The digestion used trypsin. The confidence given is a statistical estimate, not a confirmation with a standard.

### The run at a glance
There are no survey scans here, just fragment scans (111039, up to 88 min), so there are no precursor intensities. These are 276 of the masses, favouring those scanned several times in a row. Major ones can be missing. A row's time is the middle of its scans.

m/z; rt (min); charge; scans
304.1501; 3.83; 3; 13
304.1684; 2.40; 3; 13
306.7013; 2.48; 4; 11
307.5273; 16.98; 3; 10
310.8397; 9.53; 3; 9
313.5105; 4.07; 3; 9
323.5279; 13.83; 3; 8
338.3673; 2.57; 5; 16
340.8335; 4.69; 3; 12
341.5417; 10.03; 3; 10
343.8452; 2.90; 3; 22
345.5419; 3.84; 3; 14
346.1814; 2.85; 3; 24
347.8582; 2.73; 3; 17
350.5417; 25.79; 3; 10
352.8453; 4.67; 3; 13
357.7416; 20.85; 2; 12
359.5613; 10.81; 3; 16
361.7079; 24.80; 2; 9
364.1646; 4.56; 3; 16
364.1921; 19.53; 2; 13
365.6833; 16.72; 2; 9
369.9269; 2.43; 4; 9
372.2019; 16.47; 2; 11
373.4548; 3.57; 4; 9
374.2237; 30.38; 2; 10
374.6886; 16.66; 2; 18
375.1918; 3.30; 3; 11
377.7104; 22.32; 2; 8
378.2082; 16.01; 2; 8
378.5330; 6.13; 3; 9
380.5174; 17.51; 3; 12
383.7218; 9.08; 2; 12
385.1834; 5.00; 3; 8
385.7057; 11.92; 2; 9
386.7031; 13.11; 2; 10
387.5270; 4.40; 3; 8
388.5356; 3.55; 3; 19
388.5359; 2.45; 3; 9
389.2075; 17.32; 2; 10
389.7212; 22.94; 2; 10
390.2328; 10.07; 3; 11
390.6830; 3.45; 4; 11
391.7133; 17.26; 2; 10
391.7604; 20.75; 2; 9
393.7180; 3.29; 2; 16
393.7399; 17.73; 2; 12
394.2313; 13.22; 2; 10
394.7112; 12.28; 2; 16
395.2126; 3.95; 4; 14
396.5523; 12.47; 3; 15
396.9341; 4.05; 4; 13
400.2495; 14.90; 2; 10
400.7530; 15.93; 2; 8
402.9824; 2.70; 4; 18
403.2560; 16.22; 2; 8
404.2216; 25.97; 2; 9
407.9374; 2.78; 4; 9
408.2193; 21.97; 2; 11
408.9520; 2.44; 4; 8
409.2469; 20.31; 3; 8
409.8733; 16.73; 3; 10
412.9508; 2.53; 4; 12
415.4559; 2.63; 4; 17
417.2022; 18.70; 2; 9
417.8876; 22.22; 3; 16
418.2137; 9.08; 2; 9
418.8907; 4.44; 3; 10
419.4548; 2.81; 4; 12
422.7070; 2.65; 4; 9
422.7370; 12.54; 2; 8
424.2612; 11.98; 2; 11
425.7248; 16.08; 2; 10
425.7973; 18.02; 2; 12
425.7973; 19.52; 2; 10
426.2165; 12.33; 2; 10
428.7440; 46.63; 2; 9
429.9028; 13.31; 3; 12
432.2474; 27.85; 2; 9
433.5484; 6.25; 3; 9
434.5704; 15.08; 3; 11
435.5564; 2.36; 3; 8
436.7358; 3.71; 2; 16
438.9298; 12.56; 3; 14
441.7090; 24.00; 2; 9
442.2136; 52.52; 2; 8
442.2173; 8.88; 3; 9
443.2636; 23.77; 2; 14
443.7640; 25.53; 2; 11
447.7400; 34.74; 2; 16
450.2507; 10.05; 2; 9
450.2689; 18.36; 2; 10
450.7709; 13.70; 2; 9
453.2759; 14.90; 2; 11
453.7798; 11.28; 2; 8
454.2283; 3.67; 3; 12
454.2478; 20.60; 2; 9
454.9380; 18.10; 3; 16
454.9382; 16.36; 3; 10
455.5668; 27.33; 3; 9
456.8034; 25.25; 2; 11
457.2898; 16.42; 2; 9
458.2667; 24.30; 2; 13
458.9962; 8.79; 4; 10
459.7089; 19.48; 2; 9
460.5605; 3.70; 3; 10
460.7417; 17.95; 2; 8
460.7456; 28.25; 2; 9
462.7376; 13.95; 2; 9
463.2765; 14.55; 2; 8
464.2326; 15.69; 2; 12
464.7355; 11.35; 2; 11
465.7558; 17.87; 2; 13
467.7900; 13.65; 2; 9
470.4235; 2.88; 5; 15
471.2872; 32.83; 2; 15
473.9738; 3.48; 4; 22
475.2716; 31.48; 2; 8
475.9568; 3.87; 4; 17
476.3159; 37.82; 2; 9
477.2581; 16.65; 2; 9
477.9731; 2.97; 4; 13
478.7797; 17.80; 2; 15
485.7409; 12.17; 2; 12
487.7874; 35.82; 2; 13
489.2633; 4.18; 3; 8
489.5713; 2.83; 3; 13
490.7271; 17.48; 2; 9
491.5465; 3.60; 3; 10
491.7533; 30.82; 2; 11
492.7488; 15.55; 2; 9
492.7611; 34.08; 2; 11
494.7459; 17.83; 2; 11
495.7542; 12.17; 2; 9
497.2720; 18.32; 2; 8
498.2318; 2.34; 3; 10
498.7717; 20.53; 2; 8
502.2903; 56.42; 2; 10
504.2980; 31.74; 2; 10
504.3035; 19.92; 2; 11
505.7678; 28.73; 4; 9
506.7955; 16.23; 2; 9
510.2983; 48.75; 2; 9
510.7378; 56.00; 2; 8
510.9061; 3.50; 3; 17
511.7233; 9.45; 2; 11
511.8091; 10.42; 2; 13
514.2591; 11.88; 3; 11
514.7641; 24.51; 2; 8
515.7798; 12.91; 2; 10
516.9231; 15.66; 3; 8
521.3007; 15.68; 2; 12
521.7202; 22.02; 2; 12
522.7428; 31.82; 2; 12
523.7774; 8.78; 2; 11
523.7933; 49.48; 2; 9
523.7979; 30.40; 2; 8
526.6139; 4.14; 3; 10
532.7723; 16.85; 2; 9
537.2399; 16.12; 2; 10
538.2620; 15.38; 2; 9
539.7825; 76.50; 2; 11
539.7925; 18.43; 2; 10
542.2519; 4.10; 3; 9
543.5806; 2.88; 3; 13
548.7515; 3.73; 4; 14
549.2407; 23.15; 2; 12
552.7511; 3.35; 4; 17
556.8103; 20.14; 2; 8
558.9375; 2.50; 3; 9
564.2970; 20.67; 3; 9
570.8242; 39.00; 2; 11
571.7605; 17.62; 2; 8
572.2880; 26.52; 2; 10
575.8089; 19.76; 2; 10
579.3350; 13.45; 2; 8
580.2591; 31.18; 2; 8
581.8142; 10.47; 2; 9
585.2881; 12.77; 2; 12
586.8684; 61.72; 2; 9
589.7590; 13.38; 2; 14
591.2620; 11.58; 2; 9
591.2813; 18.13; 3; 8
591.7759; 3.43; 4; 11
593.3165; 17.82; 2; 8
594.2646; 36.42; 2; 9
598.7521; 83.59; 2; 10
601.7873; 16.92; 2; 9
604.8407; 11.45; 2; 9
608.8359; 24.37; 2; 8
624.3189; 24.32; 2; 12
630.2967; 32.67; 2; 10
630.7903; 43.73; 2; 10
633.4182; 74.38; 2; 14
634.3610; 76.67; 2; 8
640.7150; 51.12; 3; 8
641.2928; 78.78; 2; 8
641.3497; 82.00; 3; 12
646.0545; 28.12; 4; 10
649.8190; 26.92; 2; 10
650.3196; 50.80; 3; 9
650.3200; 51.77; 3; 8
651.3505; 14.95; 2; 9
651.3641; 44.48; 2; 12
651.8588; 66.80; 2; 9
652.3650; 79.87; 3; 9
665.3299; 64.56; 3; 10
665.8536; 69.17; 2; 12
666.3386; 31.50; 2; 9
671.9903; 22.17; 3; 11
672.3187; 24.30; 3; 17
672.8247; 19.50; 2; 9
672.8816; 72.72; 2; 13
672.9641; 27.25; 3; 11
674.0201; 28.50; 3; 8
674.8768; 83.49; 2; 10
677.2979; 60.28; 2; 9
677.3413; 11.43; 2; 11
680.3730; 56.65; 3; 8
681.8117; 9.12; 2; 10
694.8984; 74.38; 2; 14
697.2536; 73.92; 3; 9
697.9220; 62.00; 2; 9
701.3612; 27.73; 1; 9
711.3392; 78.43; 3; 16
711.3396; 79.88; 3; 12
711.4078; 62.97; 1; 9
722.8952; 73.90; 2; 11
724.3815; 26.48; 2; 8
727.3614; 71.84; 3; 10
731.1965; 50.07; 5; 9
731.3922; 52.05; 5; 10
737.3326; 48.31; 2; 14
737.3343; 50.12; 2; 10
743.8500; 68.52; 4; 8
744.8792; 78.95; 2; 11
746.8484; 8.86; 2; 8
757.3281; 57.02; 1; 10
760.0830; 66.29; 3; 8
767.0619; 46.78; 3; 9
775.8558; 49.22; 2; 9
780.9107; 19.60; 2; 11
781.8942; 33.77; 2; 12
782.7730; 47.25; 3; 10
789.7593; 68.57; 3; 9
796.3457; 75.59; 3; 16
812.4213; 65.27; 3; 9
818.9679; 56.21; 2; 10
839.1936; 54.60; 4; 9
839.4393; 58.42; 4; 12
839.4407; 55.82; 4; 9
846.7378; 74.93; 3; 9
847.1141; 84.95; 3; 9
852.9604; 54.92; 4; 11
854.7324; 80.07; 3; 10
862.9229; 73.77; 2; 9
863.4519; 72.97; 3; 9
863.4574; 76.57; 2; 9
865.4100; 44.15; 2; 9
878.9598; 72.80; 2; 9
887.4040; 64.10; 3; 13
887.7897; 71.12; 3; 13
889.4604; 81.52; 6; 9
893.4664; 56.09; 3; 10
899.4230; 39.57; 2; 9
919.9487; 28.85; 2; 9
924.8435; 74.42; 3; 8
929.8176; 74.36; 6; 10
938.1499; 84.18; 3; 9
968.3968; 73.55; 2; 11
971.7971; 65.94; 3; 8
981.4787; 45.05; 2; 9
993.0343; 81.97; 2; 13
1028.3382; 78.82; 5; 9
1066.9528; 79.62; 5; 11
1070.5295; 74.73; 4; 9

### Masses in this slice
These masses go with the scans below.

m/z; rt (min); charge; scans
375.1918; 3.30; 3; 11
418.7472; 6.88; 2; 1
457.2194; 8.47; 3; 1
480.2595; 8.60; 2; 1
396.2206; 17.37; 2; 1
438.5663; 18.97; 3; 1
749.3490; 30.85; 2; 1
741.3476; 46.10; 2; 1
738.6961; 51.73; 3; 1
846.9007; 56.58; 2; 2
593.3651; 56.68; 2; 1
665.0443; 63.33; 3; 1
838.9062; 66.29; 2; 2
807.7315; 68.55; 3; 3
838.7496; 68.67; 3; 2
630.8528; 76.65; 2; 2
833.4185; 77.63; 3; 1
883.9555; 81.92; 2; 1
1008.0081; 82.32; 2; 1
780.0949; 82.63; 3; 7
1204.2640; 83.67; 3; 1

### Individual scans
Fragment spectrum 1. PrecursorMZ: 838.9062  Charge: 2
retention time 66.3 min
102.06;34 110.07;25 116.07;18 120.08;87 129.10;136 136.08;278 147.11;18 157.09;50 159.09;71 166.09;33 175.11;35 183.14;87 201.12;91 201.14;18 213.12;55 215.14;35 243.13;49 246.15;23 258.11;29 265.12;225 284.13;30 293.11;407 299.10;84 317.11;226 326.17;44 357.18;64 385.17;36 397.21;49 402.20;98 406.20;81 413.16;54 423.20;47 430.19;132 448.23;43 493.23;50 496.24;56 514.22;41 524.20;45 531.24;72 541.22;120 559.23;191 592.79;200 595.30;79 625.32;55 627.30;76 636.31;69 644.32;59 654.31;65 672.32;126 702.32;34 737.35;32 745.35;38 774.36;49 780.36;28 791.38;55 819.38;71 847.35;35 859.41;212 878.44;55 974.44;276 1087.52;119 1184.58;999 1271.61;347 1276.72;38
Suggested sequence: YELSPLDTYFAMAR
Probability: 99%
Ions assigned: imm E 102.06, imm F 120.08, imm Y 136.08, LS internal 201.12, EL-CO internal 215.14, EL internal 243.13, y2 246.15, a2 265.12, b2 293.11, PLD internal 326.17, b3 406.20, b4 493.23, y10++ 592.79, y5 595.30, y11-H2O++ 627.30, y11++ 636.31, PLDTYF internal 737.35, y7 859.41, y8 974.44, y9 1087.52, y10 1184.58, y11 1271.61

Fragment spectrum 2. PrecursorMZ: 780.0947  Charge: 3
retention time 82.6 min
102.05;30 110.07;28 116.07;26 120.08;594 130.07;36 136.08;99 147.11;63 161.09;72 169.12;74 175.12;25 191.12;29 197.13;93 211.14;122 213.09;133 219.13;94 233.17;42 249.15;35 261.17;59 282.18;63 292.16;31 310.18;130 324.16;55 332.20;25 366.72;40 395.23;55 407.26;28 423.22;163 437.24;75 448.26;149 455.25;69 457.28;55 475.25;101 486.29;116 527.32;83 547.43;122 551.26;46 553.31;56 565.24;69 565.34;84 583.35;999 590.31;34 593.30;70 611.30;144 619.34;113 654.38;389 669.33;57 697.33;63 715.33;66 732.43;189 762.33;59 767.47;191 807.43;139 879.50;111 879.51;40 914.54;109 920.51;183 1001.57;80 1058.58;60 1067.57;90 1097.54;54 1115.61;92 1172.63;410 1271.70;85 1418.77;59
Suggested sequence: TSPDPIPVIFVGGGSFIAPPELK
Probability: 99%
Ions assigned: imm E 102.05, imm F 120.08, a2 161.09, PV internal 197.13, PI internal 211.14, PD internal 213.09, IAP internal 282.18, PPE internal 324.16, FIA internal 332.20, PIPV internal 407.26, PDPI internal 423.22, PPEL internal 437.24, PVIF internal 457.28, y4 486.29, y5-H2O 565.34, y5 583.35, b6-H2O 593.30, b6 611.30, PDPIPV internal 619.34, y6 654.38, y7 767.47, b8 807.43, y8 914.54, b9 920.51, y9 1001.57, y10 1058.58, b10 1067.57, y11 1115.61, y12 1172.63, y13 1271.70, y14 1418.77

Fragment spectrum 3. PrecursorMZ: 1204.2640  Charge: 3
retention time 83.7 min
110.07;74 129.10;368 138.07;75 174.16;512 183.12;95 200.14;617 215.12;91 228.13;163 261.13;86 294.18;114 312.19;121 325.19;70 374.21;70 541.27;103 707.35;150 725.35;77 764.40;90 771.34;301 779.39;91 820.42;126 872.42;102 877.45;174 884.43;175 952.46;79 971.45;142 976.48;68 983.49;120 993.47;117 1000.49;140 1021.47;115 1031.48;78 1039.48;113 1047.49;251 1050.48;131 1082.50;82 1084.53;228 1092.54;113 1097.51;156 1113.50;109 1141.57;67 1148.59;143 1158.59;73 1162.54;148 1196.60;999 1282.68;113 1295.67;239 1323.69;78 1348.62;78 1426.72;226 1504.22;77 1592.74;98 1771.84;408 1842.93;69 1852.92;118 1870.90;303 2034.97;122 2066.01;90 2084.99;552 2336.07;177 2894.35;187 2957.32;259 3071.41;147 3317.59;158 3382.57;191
Suggested sequence: VYDDLDHLLKDETVDVVDVMVPVQFNYETAK via the M+1 peak
Probability: 90%
Ions assigned: imm H 110.07, y1-H2O 129.10, y2-H2O 200.14, PVQ internal 325.19, y9-H2O++ 541.27, y6-H2O 707.35, y6 725.35, b13++ 779.39, y7 872.42, b8 971.45, b17-H2O++ 976.48, y8 1000.49, y9-NH3 1082.50, b9 1084.53, b19++ 1092.54, y10 1196.60, y11 1295.67, y12 1426.72, b15 1771.84, b16-H2O 1852.92, b16 1870.90, b18 2084.99

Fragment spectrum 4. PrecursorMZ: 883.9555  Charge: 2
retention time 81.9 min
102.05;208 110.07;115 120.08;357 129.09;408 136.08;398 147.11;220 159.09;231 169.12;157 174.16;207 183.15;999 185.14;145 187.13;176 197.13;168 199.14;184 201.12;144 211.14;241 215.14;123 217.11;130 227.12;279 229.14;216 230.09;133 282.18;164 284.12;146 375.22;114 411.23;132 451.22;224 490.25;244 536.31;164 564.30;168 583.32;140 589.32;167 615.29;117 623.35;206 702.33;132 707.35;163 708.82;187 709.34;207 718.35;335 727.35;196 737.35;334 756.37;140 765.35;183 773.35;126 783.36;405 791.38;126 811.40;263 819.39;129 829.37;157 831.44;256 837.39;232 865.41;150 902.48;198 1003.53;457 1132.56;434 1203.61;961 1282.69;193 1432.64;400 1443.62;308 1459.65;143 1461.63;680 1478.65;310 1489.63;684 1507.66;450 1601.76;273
Suggested sequence: (-17.03)-QLEPIAETALEVDDLK
Probability: 98%
Ions assigned: imm E 102.05, y1 147.11, a2 197.13, PIA internal 282.18, y3 375.22, EPIA internal 411.23, b4 451.22, y4 490.25, a5 536.31, b5 564.30, y5 589.32, y6 718.35, y7 831.44, y8 902.48, y9 1003.53, y10 1132.56, y11 1203.61

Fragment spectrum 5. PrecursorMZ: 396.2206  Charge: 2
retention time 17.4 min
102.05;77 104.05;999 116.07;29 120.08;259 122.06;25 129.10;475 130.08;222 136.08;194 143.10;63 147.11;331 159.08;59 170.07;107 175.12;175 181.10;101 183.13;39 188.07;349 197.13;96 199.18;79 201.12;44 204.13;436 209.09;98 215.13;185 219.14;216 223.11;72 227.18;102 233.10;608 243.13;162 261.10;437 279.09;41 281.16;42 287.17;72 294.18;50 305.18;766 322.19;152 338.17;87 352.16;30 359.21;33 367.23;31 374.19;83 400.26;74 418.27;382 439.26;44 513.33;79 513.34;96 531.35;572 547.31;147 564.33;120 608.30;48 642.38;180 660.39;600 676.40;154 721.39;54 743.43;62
Suggested sequence: MELLTGK
Probability: 99%
Ions assigned: imm M 104.05, y1-H2O 129.10, y1 147.11, LL-CO internal 199.18, y4-NH3++ 201.12, y2 204.13, LL internal 227.18, a2 233.10, b2 261.10, y3-H2O 287.17, y3 305.18, y6-NH3++ 322.19, y4-H2O 400.26, y4 418.27, y5-H2O 513.34, y5 531.35, y6-H2O 642.38, y6 660.39

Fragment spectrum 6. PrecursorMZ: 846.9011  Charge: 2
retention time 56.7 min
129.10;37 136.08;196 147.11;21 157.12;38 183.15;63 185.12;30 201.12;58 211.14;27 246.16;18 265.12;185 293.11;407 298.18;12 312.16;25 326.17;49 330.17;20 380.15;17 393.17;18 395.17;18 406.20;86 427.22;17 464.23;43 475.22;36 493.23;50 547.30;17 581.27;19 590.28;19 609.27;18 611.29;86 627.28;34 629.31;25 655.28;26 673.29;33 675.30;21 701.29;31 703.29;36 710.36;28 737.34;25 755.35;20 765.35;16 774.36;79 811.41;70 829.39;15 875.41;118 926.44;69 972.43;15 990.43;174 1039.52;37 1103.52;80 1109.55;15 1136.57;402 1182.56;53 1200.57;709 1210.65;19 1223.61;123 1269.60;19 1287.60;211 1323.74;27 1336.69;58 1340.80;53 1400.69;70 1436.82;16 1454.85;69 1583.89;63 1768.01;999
Compared with scan 1, the neutral mass is about 15.99 Da heavier. Shared peaks include scan 1's b2, b3, b4 and y2. Shifted by that mass: scan 1's y5 to 611.29, y7 to 875.41, y8 to 990.43, y9 to 1103.52, y10 to 1200.57.
Suggested sequence: YELSPLDTYFAM(+15.99)AR
Probability: 99%
Ions assigned: imm Y 136.08, PL-CO internal 183.15, LS internal 201.12, PL internal 211.14, y2 246.16, a2 265.12, b2 293.11, LSP internal 298.18, ELS-H2O internal 312.16, PLD internal 326.17, ELS internal 330.17, DTY internal 380.15, b3 406.20, ELSP internal 427.22, y4 464.23, b4-H2O 475.22, b4 493.23, b5 590.28, y5 611.29, y6-CH4SO 710.36, y6 774.36, y7-CH4SO 811.41, y7 875.41, y8-CH4SO 926.44, y8-H2O 972.43, y8 990.43, y9-CH4SO 1039.52, y9 1103.52, y10-CH4SO 1136.57, y10-H2O 1182.56, y10 1200.57, y11-CH4SO 1223.61, y11-H2O 1269.60, y11 1287.60, y12-CH4SO 1336.69, y12 1400.69

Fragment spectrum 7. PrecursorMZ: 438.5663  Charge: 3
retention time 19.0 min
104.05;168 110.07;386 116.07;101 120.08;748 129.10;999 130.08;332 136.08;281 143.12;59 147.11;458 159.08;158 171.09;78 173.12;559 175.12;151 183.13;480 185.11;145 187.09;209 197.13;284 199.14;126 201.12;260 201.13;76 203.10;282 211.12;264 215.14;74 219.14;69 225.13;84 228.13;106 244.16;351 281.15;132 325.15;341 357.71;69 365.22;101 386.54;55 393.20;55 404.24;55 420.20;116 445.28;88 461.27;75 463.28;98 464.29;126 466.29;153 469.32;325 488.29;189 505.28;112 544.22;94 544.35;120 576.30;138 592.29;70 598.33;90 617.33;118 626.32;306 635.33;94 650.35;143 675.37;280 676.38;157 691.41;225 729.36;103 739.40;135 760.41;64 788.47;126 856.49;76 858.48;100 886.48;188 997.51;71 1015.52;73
Suggested sequence: LNAEFIHNVEK
Probability: 99%
Ions assigned: imm H 110.07, imm F 120.08, y1 147.11, b2 228.13, y10-NH3++ 592.29, y5 626.32, y6 739.40, y7 886.48, y8-H2O 997.51, y8 1015.52

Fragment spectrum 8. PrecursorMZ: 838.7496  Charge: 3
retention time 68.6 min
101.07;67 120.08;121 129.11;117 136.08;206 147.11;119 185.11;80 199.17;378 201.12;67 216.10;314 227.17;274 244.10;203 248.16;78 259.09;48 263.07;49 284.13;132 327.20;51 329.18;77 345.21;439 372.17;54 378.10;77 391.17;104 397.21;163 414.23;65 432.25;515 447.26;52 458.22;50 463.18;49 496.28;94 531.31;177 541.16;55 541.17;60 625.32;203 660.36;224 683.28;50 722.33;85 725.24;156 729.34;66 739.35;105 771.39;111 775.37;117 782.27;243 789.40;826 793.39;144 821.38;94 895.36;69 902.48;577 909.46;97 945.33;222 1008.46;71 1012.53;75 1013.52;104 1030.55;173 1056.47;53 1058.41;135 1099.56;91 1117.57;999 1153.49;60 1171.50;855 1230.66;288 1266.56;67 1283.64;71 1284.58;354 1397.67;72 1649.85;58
Suggested sequence: unidentified

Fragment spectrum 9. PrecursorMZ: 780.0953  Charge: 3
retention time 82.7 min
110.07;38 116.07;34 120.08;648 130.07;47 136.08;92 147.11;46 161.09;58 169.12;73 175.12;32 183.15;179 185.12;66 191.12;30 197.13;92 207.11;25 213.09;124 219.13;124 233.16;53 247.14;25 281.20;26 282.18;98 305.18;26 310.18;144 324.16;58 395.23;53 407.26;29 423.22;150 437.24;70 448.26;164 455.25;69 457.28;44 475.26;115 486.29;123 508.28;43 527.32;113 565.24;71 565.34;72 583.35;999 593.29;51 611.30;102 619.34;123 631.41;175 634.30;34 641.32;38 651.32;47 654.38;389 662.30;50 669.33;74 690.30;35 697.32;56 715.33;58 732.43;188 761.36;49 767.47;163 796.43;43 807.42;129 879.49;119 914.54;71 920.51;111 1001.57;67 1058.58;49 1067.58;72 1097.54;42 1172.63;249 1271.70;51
The same precursor as scan 2 and at about the same time. Shared peaks include scan 2's y5, y6, y7, y8, y9, y10, y12 and y13.
Suggested sequence: TSPDPIPVIFVGGGSFIAPPELK
Probability: 99%
Ions assigned: imm F 120.08, y1 147.11, a2 161.09, PV internal 197.13, PD internal 213.09, FV internal 247.14, IAP internal 282.18, PPE internal 324.16, PIPV internal 407.26, PDPI internal 423.22, PPEL internal 437.24, PVIF internal 457.28, y4 486.29, y5-H2O 565.34, y5 583.35, b6-H2O 593.29, b6 611.30, PDPIPV internal 619.34, y6 654.38, y7 767.47, b8 807.42, y8 914.54, b9 920.51, y9 1001.57, y10 1058.58, b10 1067.58, y12 1172.63, y13 1271.70

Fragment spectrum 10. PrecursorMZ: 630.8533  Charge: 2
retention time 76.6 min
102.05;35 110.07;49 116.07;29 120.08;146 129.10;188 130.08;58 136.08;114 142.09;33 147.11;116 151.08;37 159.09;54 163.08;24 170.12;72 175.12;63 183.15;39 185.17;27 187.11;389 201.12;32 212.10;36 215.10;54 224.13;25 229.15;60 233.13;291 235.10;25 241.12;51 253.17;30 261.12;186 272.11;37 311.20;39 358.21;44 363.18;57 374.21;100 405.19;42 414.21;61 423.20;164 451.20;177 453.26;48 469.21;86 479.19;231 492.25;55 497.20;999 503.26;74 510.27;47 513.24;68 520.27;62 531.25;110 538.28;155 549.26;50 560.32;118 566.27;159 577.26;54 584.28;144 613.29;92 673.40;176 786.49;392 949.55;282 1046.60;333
Suggested sequence: DVPYLINWLK
Probability: 99%
Ions assigned: y1-H2O 129.10, imm Y 136.08, y1 147.11, imm W 159.09, a2 187.11, b2 215.10, PYL internal 374.21, INW internal 414.21, y4 560.32, y5 673.40, y6 786.49, y7 949.55, y8 1046.60

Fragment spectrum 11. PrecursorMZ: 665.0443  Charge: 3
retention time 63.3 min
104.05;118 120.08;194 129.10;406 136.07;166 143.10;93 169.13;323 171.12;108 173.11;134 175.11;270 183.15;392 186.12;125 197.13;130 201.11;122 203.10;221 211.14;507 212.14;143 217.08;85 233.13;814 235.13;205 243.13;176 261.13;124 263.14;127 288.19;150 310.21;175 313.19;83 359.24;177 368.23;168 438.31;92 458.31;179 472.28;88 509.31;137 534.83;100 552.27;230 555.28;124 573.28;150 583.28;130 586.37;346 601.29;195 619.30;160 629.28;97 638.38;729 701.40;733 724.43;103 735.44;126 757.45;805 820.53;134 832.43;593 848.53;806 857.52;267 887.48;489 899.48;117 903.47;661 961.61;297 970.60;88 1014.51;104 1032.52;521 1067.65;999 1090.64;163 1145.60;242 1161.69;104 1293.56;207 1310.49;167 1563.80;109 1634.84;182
Suggested sequence: KPLVAEPILEAMDQVAIR
Probability: 99%
Ions assigned: imm M 104.05, b4-NH3++ 211.14, PLV internal 310.21, y3 359.24, b7++ 368.23, b4 438.31, y4 458.31, y5 586.37, b6 638.38, y6 701.40, b7 735.44, a8 820.53, y7 832.43, b8 848.53, y8 903.47, b9 961.61, y9-H2O 1014.51, y9 1032.52, b10 1090.64, y10 1145.60, b11 1161.69

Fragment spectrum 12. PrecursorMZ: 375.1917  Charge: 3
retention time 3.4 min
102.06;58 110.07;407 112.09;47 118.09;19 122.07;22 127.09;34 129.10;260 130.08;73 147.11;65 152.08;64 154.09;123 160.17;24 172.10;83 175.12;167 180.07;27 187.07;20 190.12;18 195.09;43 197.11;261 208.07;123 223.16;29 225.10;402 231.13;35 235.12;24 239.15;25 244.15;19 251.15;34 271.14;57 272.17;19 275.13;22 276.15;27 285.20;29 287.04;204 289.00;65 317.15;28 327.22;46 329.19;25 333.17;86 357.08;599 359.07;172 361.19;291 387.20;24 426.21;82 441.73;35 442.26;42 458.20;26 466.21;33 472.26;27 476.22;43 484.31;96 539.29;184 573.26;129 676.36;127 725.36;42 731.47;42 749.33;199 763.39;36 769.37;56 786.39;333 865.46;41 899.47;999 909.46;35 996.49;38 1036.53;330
Suggested sequence: unassigned

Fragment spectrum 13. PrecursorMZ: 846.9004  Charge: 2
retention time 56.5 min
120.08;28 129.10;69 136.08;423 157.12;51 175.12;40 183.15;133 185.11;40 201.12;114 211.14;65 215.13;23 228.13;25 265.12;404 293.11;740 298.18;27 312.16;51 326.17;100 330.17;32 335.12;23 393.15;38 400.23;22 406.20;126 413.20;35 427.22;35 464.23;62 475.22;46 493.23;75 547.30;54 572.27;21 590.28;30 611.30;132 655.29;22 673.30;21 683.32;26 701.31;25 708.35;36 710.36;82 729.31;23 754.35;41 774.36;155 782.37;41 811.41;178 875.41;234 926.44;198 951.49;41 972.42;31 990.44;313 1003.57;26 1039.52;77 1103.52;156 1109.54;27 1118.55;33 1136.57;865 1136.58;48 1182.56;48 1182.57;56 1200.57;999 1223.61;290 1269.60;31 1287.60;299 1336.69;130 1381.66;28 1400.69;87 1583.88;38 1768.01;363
The same precursor as scan 6 and at about the same time. The peaks in common include scan 6's y5, y6, y7, y8, y9, y10, y11 and y12.
Suggested sequence: YELSPLDTYFAM(+15.99)AR
Probability: 99%
Ions assigned: imm F 120.08, imm Y 136.08, PL-CO internal 183.15, PL internal 211.14, a2 265.12, b2 293.11, LSP internal 298.18, ELS-H2O internal 312.16, PLD internal 326.17, ELS internal 330.17, y4-CH4SO 400.23, b3 406.20, SPLD internal 413.20, ELSP internal 427.22, y4 464.23, b4-H2O 475.22, b4 493.23, y5-CH4SO 547.30, b5-H2O 572.27, b5 590.28, y5 611.30, y6-CH4SO 710.36, y6 774.36, y7-CH4SO 811.41, y7 875.41, y8-CH4SO 926.44, y8-H2O 972.42, y8 990.44, y9-CH4SO 1039.52, y9 1103.52, y10-CH4SO 1136.57, y10-H2O 1182.56, y10 1200.57, y11-CH4SO 1223.61, y11-H2O 1269.60, y11 1287.60, y12-CH4SO 1336.69, y12 1400.69

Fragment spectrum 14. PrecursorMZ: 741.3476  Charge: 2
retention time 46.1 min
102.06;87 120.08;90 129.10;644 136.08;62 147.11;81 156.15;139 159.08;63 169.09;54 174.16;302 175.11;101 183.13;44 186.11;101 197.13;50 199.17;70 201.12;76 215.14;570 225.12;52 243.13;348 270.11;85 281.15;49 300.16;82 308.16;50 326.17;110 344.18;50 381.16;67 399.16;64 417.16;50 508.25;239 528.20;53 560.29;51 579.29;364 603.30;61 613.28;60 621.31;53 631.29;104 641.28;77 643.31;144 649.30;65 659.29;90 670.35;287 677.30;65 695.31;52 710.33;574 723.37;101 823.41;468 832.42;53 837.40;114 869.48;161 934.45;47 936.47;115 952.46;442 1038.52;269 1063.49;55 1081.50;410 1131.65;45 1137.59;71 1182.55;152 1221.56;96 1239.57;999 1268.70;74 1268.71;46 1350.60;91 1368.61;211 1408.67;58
Suggested sequence: IEGTEELMAGFER
Probability: 99%
Ions assigned: imm E 102.06, imm F 120.08, a2 215.14, b2-H2O 225.12, b2 243.13, b3 300.16, EGTE internal 417.16, y4 508.25, y5 579.29, a6 631.29, b6-H2O 641.28, b6 659.29, y6 710.33, y7 823.41, y8-H2O 934.45, y8 952.46, y9-H2O 1063.49, y9 1081.50, y10 1182.55, y11-H2O 1221.56, y11 1239.57, y12-H2O 1350.60, y12 1368.61

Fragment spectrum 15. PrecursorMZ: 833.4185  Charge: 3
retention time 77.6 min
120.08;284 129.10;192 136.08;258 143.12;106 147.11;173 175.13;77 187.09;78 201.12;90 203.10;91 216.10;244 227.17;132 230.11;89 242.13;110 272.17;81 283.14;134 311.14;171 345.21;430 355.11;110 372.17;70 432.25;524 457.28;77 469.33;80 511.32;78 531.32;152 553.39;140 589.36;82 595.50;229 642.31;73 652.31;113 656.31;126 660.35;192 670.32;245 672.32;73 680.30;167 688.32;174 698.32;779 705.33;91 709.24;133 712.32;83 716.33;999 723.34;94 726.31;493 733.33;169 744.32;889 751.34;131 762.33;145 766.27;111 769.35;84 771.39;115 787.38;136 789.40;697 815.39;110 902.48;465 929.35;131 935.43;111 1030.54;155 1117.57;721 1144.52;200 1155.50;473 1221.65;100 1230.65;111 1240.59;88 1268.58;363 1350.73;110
Suggested sequence: unassigned

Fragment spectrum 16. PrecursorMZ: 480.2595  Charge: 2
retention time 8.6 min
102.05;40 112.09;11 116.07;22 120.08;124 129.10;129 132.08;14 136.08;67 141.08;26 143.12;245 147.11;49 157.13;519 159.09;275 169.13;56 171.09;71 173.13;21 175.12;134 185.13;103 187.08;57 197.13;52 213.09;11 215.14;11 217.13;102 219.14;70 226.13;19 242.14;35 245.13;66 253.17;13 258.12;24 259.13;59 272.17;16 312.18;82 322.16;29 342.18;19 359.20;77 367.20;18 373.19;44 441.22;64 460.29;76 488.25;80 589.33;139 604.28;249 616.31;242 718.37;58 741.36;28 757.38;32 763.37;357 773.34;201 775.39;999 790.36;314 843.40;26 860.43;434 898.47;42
Suggested sequence: AIGEETLAR
Probability: 98%
Ions assigned: imm E 102.05, imm R-NH3 112.09, a2 157.13, y1 175.12, b2 185.13, y4 460.29, y5 589.33, y6 718.37, y7-H2O 757.38, y7 775.39

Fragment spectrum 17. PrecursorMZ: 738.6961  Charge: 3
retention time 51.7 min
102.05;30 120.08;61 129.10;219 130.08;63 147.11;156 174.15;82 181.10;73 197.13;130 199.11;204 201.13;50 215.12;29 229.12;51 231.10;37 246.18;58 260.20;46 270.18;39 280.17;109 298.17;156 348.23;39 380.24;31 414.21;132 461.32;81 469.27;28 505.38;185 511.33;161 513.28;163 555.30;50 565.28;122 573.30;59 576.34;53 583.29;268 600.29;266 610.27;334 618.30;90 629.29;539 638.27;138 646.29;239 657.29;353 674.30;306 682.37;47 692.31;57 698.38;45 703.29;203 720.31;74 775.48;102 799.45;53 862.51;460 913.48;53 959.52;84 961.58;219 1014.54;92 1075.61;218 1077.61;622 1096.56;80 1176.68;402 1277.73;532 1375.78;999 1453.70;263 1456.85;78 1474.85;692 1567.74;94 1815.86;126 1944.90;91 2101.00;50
Suggested sequence: LGVETFNPMEHGDDAVEILK
Probability: 90%
Ions assigned: imm E 102.05, imm F 120.08, y1-H2O 129.10, y1 147.11, y2 260.20, b3 270.18, y10 1096.56, y13 1453.70, y14 1567.74, y16 1815.86, y17 1944.90, y19 2101.00

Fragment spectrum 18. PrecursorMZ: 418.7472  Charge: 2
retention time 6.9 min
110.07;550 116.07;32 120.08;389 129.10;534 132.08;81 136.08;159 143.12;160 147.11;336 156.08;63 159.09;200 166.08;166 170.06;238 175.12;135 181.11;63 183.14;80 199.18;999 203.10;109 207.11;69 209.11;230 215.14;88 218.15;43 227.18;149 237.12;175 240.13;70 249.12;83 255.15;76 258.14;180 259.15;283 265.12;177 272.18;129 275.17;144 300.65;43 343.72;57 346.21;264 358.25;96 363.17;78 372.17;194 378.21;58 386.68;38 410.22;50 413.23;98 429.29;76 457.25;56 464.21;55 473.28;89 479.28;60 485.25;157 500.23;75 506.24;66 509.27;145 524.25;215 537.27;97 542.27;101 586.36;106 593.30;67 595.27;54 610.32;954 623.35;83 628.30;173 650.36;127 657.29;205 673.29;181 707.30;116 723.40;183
Suggested sequence: LITYAQK
Probability: 99%
Ions assigned: imm Y 136.08, y1 147.11, a2 199.18, b2 227.18, y2-NH3 258.14, y2 275.17, y3 346.21, TYAQ internal 464.21, b4-H2O 473.28, y4 509.27, y5-NH3 593.30, y5 610.32, y6 723.40

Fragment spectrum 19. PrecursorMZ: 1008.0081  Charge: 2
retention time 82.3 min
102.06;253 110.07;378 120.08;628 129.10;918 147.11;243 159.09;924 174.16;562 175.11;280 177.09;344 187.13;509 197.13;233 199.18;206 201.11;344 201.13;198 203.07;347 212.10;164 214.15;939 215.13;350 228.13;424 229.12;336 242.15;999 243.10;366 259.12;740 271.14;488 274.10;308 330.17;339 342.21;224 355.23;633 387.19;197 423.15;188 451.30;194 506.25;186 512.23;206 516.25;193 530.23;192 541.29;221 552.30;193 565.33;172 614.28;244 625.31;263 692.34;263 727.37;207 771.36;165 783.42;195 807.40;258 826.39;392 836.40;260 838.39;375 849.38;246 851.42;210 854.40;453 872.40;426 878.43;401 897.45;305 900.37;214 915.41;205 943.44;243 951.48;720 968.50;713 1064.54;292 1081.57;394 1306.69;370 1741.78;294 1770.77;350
Suggested sequence: QIIIDAENALNQWTLDSA
Probability: 99%
Ions assigned: imm E 102.06, imm W 159.09, y2 177.09, b2 242.15, y3-H2O 274.10, TLD internal 330.17, b3 355.23, y4-H2O 387.19, b4-NH3 451.30, y5 506.25, NQWT internal 530.23, b5-H2O 565.33, y6 692.34, b7 783.42, b8 897.45, b9-NH3 951.48, b9 968.50, b10 1081.57, b12-NH3 1306.69

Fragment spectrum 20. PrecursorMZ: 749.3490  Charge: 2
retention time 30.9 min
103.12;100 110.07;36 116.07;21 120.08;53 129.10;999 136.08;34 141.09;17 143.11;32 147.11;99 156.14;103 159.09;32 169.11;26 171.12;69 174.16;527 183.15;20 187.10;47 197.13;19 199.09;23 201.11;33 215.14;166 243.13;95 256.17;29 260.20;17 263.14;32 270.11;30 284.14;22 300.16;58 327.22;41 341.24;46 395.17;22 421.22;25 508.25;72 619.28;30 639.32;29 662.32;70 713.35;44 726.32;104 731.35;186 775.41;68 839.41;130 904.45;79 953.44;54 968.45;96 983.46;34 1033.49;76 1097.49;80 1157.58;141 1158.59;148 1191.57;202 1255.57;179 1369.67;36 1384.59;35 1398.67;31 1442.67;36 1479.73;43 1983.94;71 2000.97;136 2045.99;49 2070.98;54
Relative to scan 14, the neutral mass is about 16.00 Da heavier. Recurring here: scan 14's b2 and y4. Moved by the same mass: that scan's y6 to 726.32, y7 to 839.41, y8 to 968.45, y9 to 1097.49, y11 to 1255.57.
Suggested sequence: IEGTEELM(+15.99)AGFER
Probability: 99%
Ions assigned: imm F 120.08, a2 215.14, b2 243.13, y4 508.25, y11-H2O++ 619.28, y6-CH4SO 662.32, y6 726.32, y7-CH4SO 775.41, y7 839.41, y8-CH4SO 904.45, y8 968.45, y9-CH4SO 1033.49, y9 1097.49, y11-CH4SO 1191.57, y11 1255.57, y12 1384.59

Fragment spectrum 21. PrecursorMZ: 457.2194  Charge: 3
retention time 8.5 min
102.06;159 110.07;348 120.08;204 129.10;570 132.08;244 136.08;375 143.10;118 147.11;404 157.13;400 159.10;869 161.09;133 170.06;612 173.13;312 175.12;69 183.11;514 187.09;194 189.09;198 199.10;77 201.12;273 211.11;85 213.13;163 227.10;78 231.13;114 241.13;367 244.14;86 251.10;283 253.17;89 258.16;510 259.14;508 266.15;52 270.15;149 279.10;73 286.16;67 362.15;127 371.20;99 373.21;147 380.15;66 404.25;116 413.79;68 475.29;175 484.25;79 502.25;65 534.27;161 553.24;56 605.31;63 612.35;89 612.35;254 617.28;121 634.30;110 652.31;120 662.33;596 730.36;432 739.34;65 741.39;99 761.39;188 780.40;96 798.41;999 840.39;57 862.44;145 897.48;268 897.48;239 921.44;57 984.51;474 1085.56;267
Suggested sequence: EVDYTVGAYSHK via the M+1 peak
Probability: 99%
Ions assigned: a1 102.06, imm H 110.07, imm Y 136.08, a2 201.12, b2-H2O 211.11, y3 371.20, y4 534.27, y5 605.31, y6 662.33, y7 761.39, y8 862.44

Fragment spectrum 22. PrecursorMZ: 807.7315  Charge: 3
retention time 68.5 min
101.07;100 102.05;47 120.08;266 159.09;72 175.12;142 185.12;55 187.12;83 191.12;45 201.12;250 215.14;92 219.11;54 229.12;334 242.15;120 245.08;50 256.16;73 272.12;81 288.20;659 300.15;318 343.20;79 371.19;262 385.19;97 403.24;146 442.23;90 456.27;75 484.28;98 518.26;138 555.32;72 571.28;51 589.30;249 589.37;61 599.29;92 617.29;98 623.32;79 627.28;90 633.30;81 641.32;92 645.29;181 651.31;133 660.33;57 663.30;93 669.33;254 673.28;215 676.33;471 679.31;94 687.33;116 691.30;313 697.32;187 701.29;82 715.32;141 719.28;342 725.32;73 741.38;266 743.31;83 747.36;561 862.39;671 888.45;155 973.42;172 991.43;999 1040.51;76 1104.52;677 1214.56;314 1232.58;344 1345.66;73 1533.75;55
Suggested sequence: VEAALADAFSTLQIEDASADDLR
Probability: 99%
Ions assigned: imm Q 101.07, imm F 120.08, y1 175.12, AF-CO internal 191.12, TL internal 215.14, AF internal 219.11, b2 229.12, LQ internal 242.15, ED internal 245.08, EAA internal 272.12, y2 288.20, b3 300.15, b4 371.19, b5 484.28, y4 518.26, b6 555.32, y5-H2O 571.28, y5 589.30, y6 676.33, b8 741.38, y7 747.36, y8 862.39, b9 888.45, y9-H2O 973.42, y9 991.43, y10 1104.52, y11-H2O 1214.56, y11 1232.58, y12 1345.66, y14 1533.75

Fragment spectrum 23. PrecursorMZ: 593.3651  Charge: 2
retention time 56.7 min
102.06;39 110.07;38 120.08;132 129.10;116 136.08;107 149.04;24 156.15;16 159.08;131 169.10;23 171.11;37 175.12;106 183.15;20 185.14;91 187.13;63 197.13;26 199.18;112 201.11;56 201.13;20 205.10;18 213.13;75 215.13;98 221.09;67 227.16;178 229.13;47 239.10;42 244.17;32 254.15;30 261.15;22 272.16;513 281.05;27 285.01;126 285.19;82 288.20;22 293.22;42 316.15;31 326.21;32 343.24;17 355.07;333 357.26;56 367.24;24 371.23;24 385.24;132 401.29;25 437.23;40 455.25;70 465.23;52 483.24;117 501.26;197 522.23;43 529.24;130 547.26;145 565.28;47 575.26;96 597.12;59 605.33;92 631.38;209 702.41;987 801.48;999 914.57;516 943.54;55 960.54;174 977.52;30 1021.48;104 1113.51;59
Suggested sequence: TGLLVAETLLR
Probability: 99%
Ions assigned: imm E 102.06, GL internal 171.11, y1 175.12, a3 244.17, b3-H2O 254.15, b3 272.16, y2 288.20, b4-H2O 367.24, y3 401.29, y5 631.38, y6 702.41, y7 801.48, y8 914.57

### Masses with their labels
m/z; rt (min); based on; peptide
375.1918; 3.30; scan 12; unassigned
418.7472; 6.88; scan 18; LITYAQK
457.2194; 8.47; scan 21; EVDYTVGAYSHK via the M+1 peak
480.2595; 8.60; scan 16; AIGEETLAR
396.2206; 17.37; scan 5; MELLTGK
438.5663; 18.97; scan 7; LNAEFIHNVEK
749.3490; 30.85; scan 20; IEGTEELM(+15.99)AGFER
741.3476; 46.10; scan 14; IEGTEELMAGFER
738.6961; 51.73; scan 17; LGVETFNPMEHGDDAVEILK
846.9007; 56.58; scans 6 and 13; YELSPLDTYFAM(+15.99)AR
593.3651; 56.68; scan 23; TGLLVAETLLR
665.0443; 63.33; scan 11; KPLVAEPILEAMDQVAIR
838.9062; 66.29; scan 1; YELSPLDTYFAMAR
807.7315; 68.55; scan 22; VEAALADAFSTLQIEDASADDLR
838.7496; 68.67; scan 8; unassigned
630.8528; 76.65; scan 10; DVPYLINWLK
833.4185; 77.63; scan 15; unassigned
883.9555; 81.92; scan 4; (-17.03)-QLEPIAETALEVDDLK
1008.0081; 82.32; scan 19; QIIIDAENALNQWTLDSA
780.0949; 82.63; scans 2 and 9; TSPDPIPVIFVGGGSFIAPPELK
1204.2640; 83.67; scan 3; VYDDLDHLLKDETVDVVDVMVPVQFNYETAK via the M+1 peak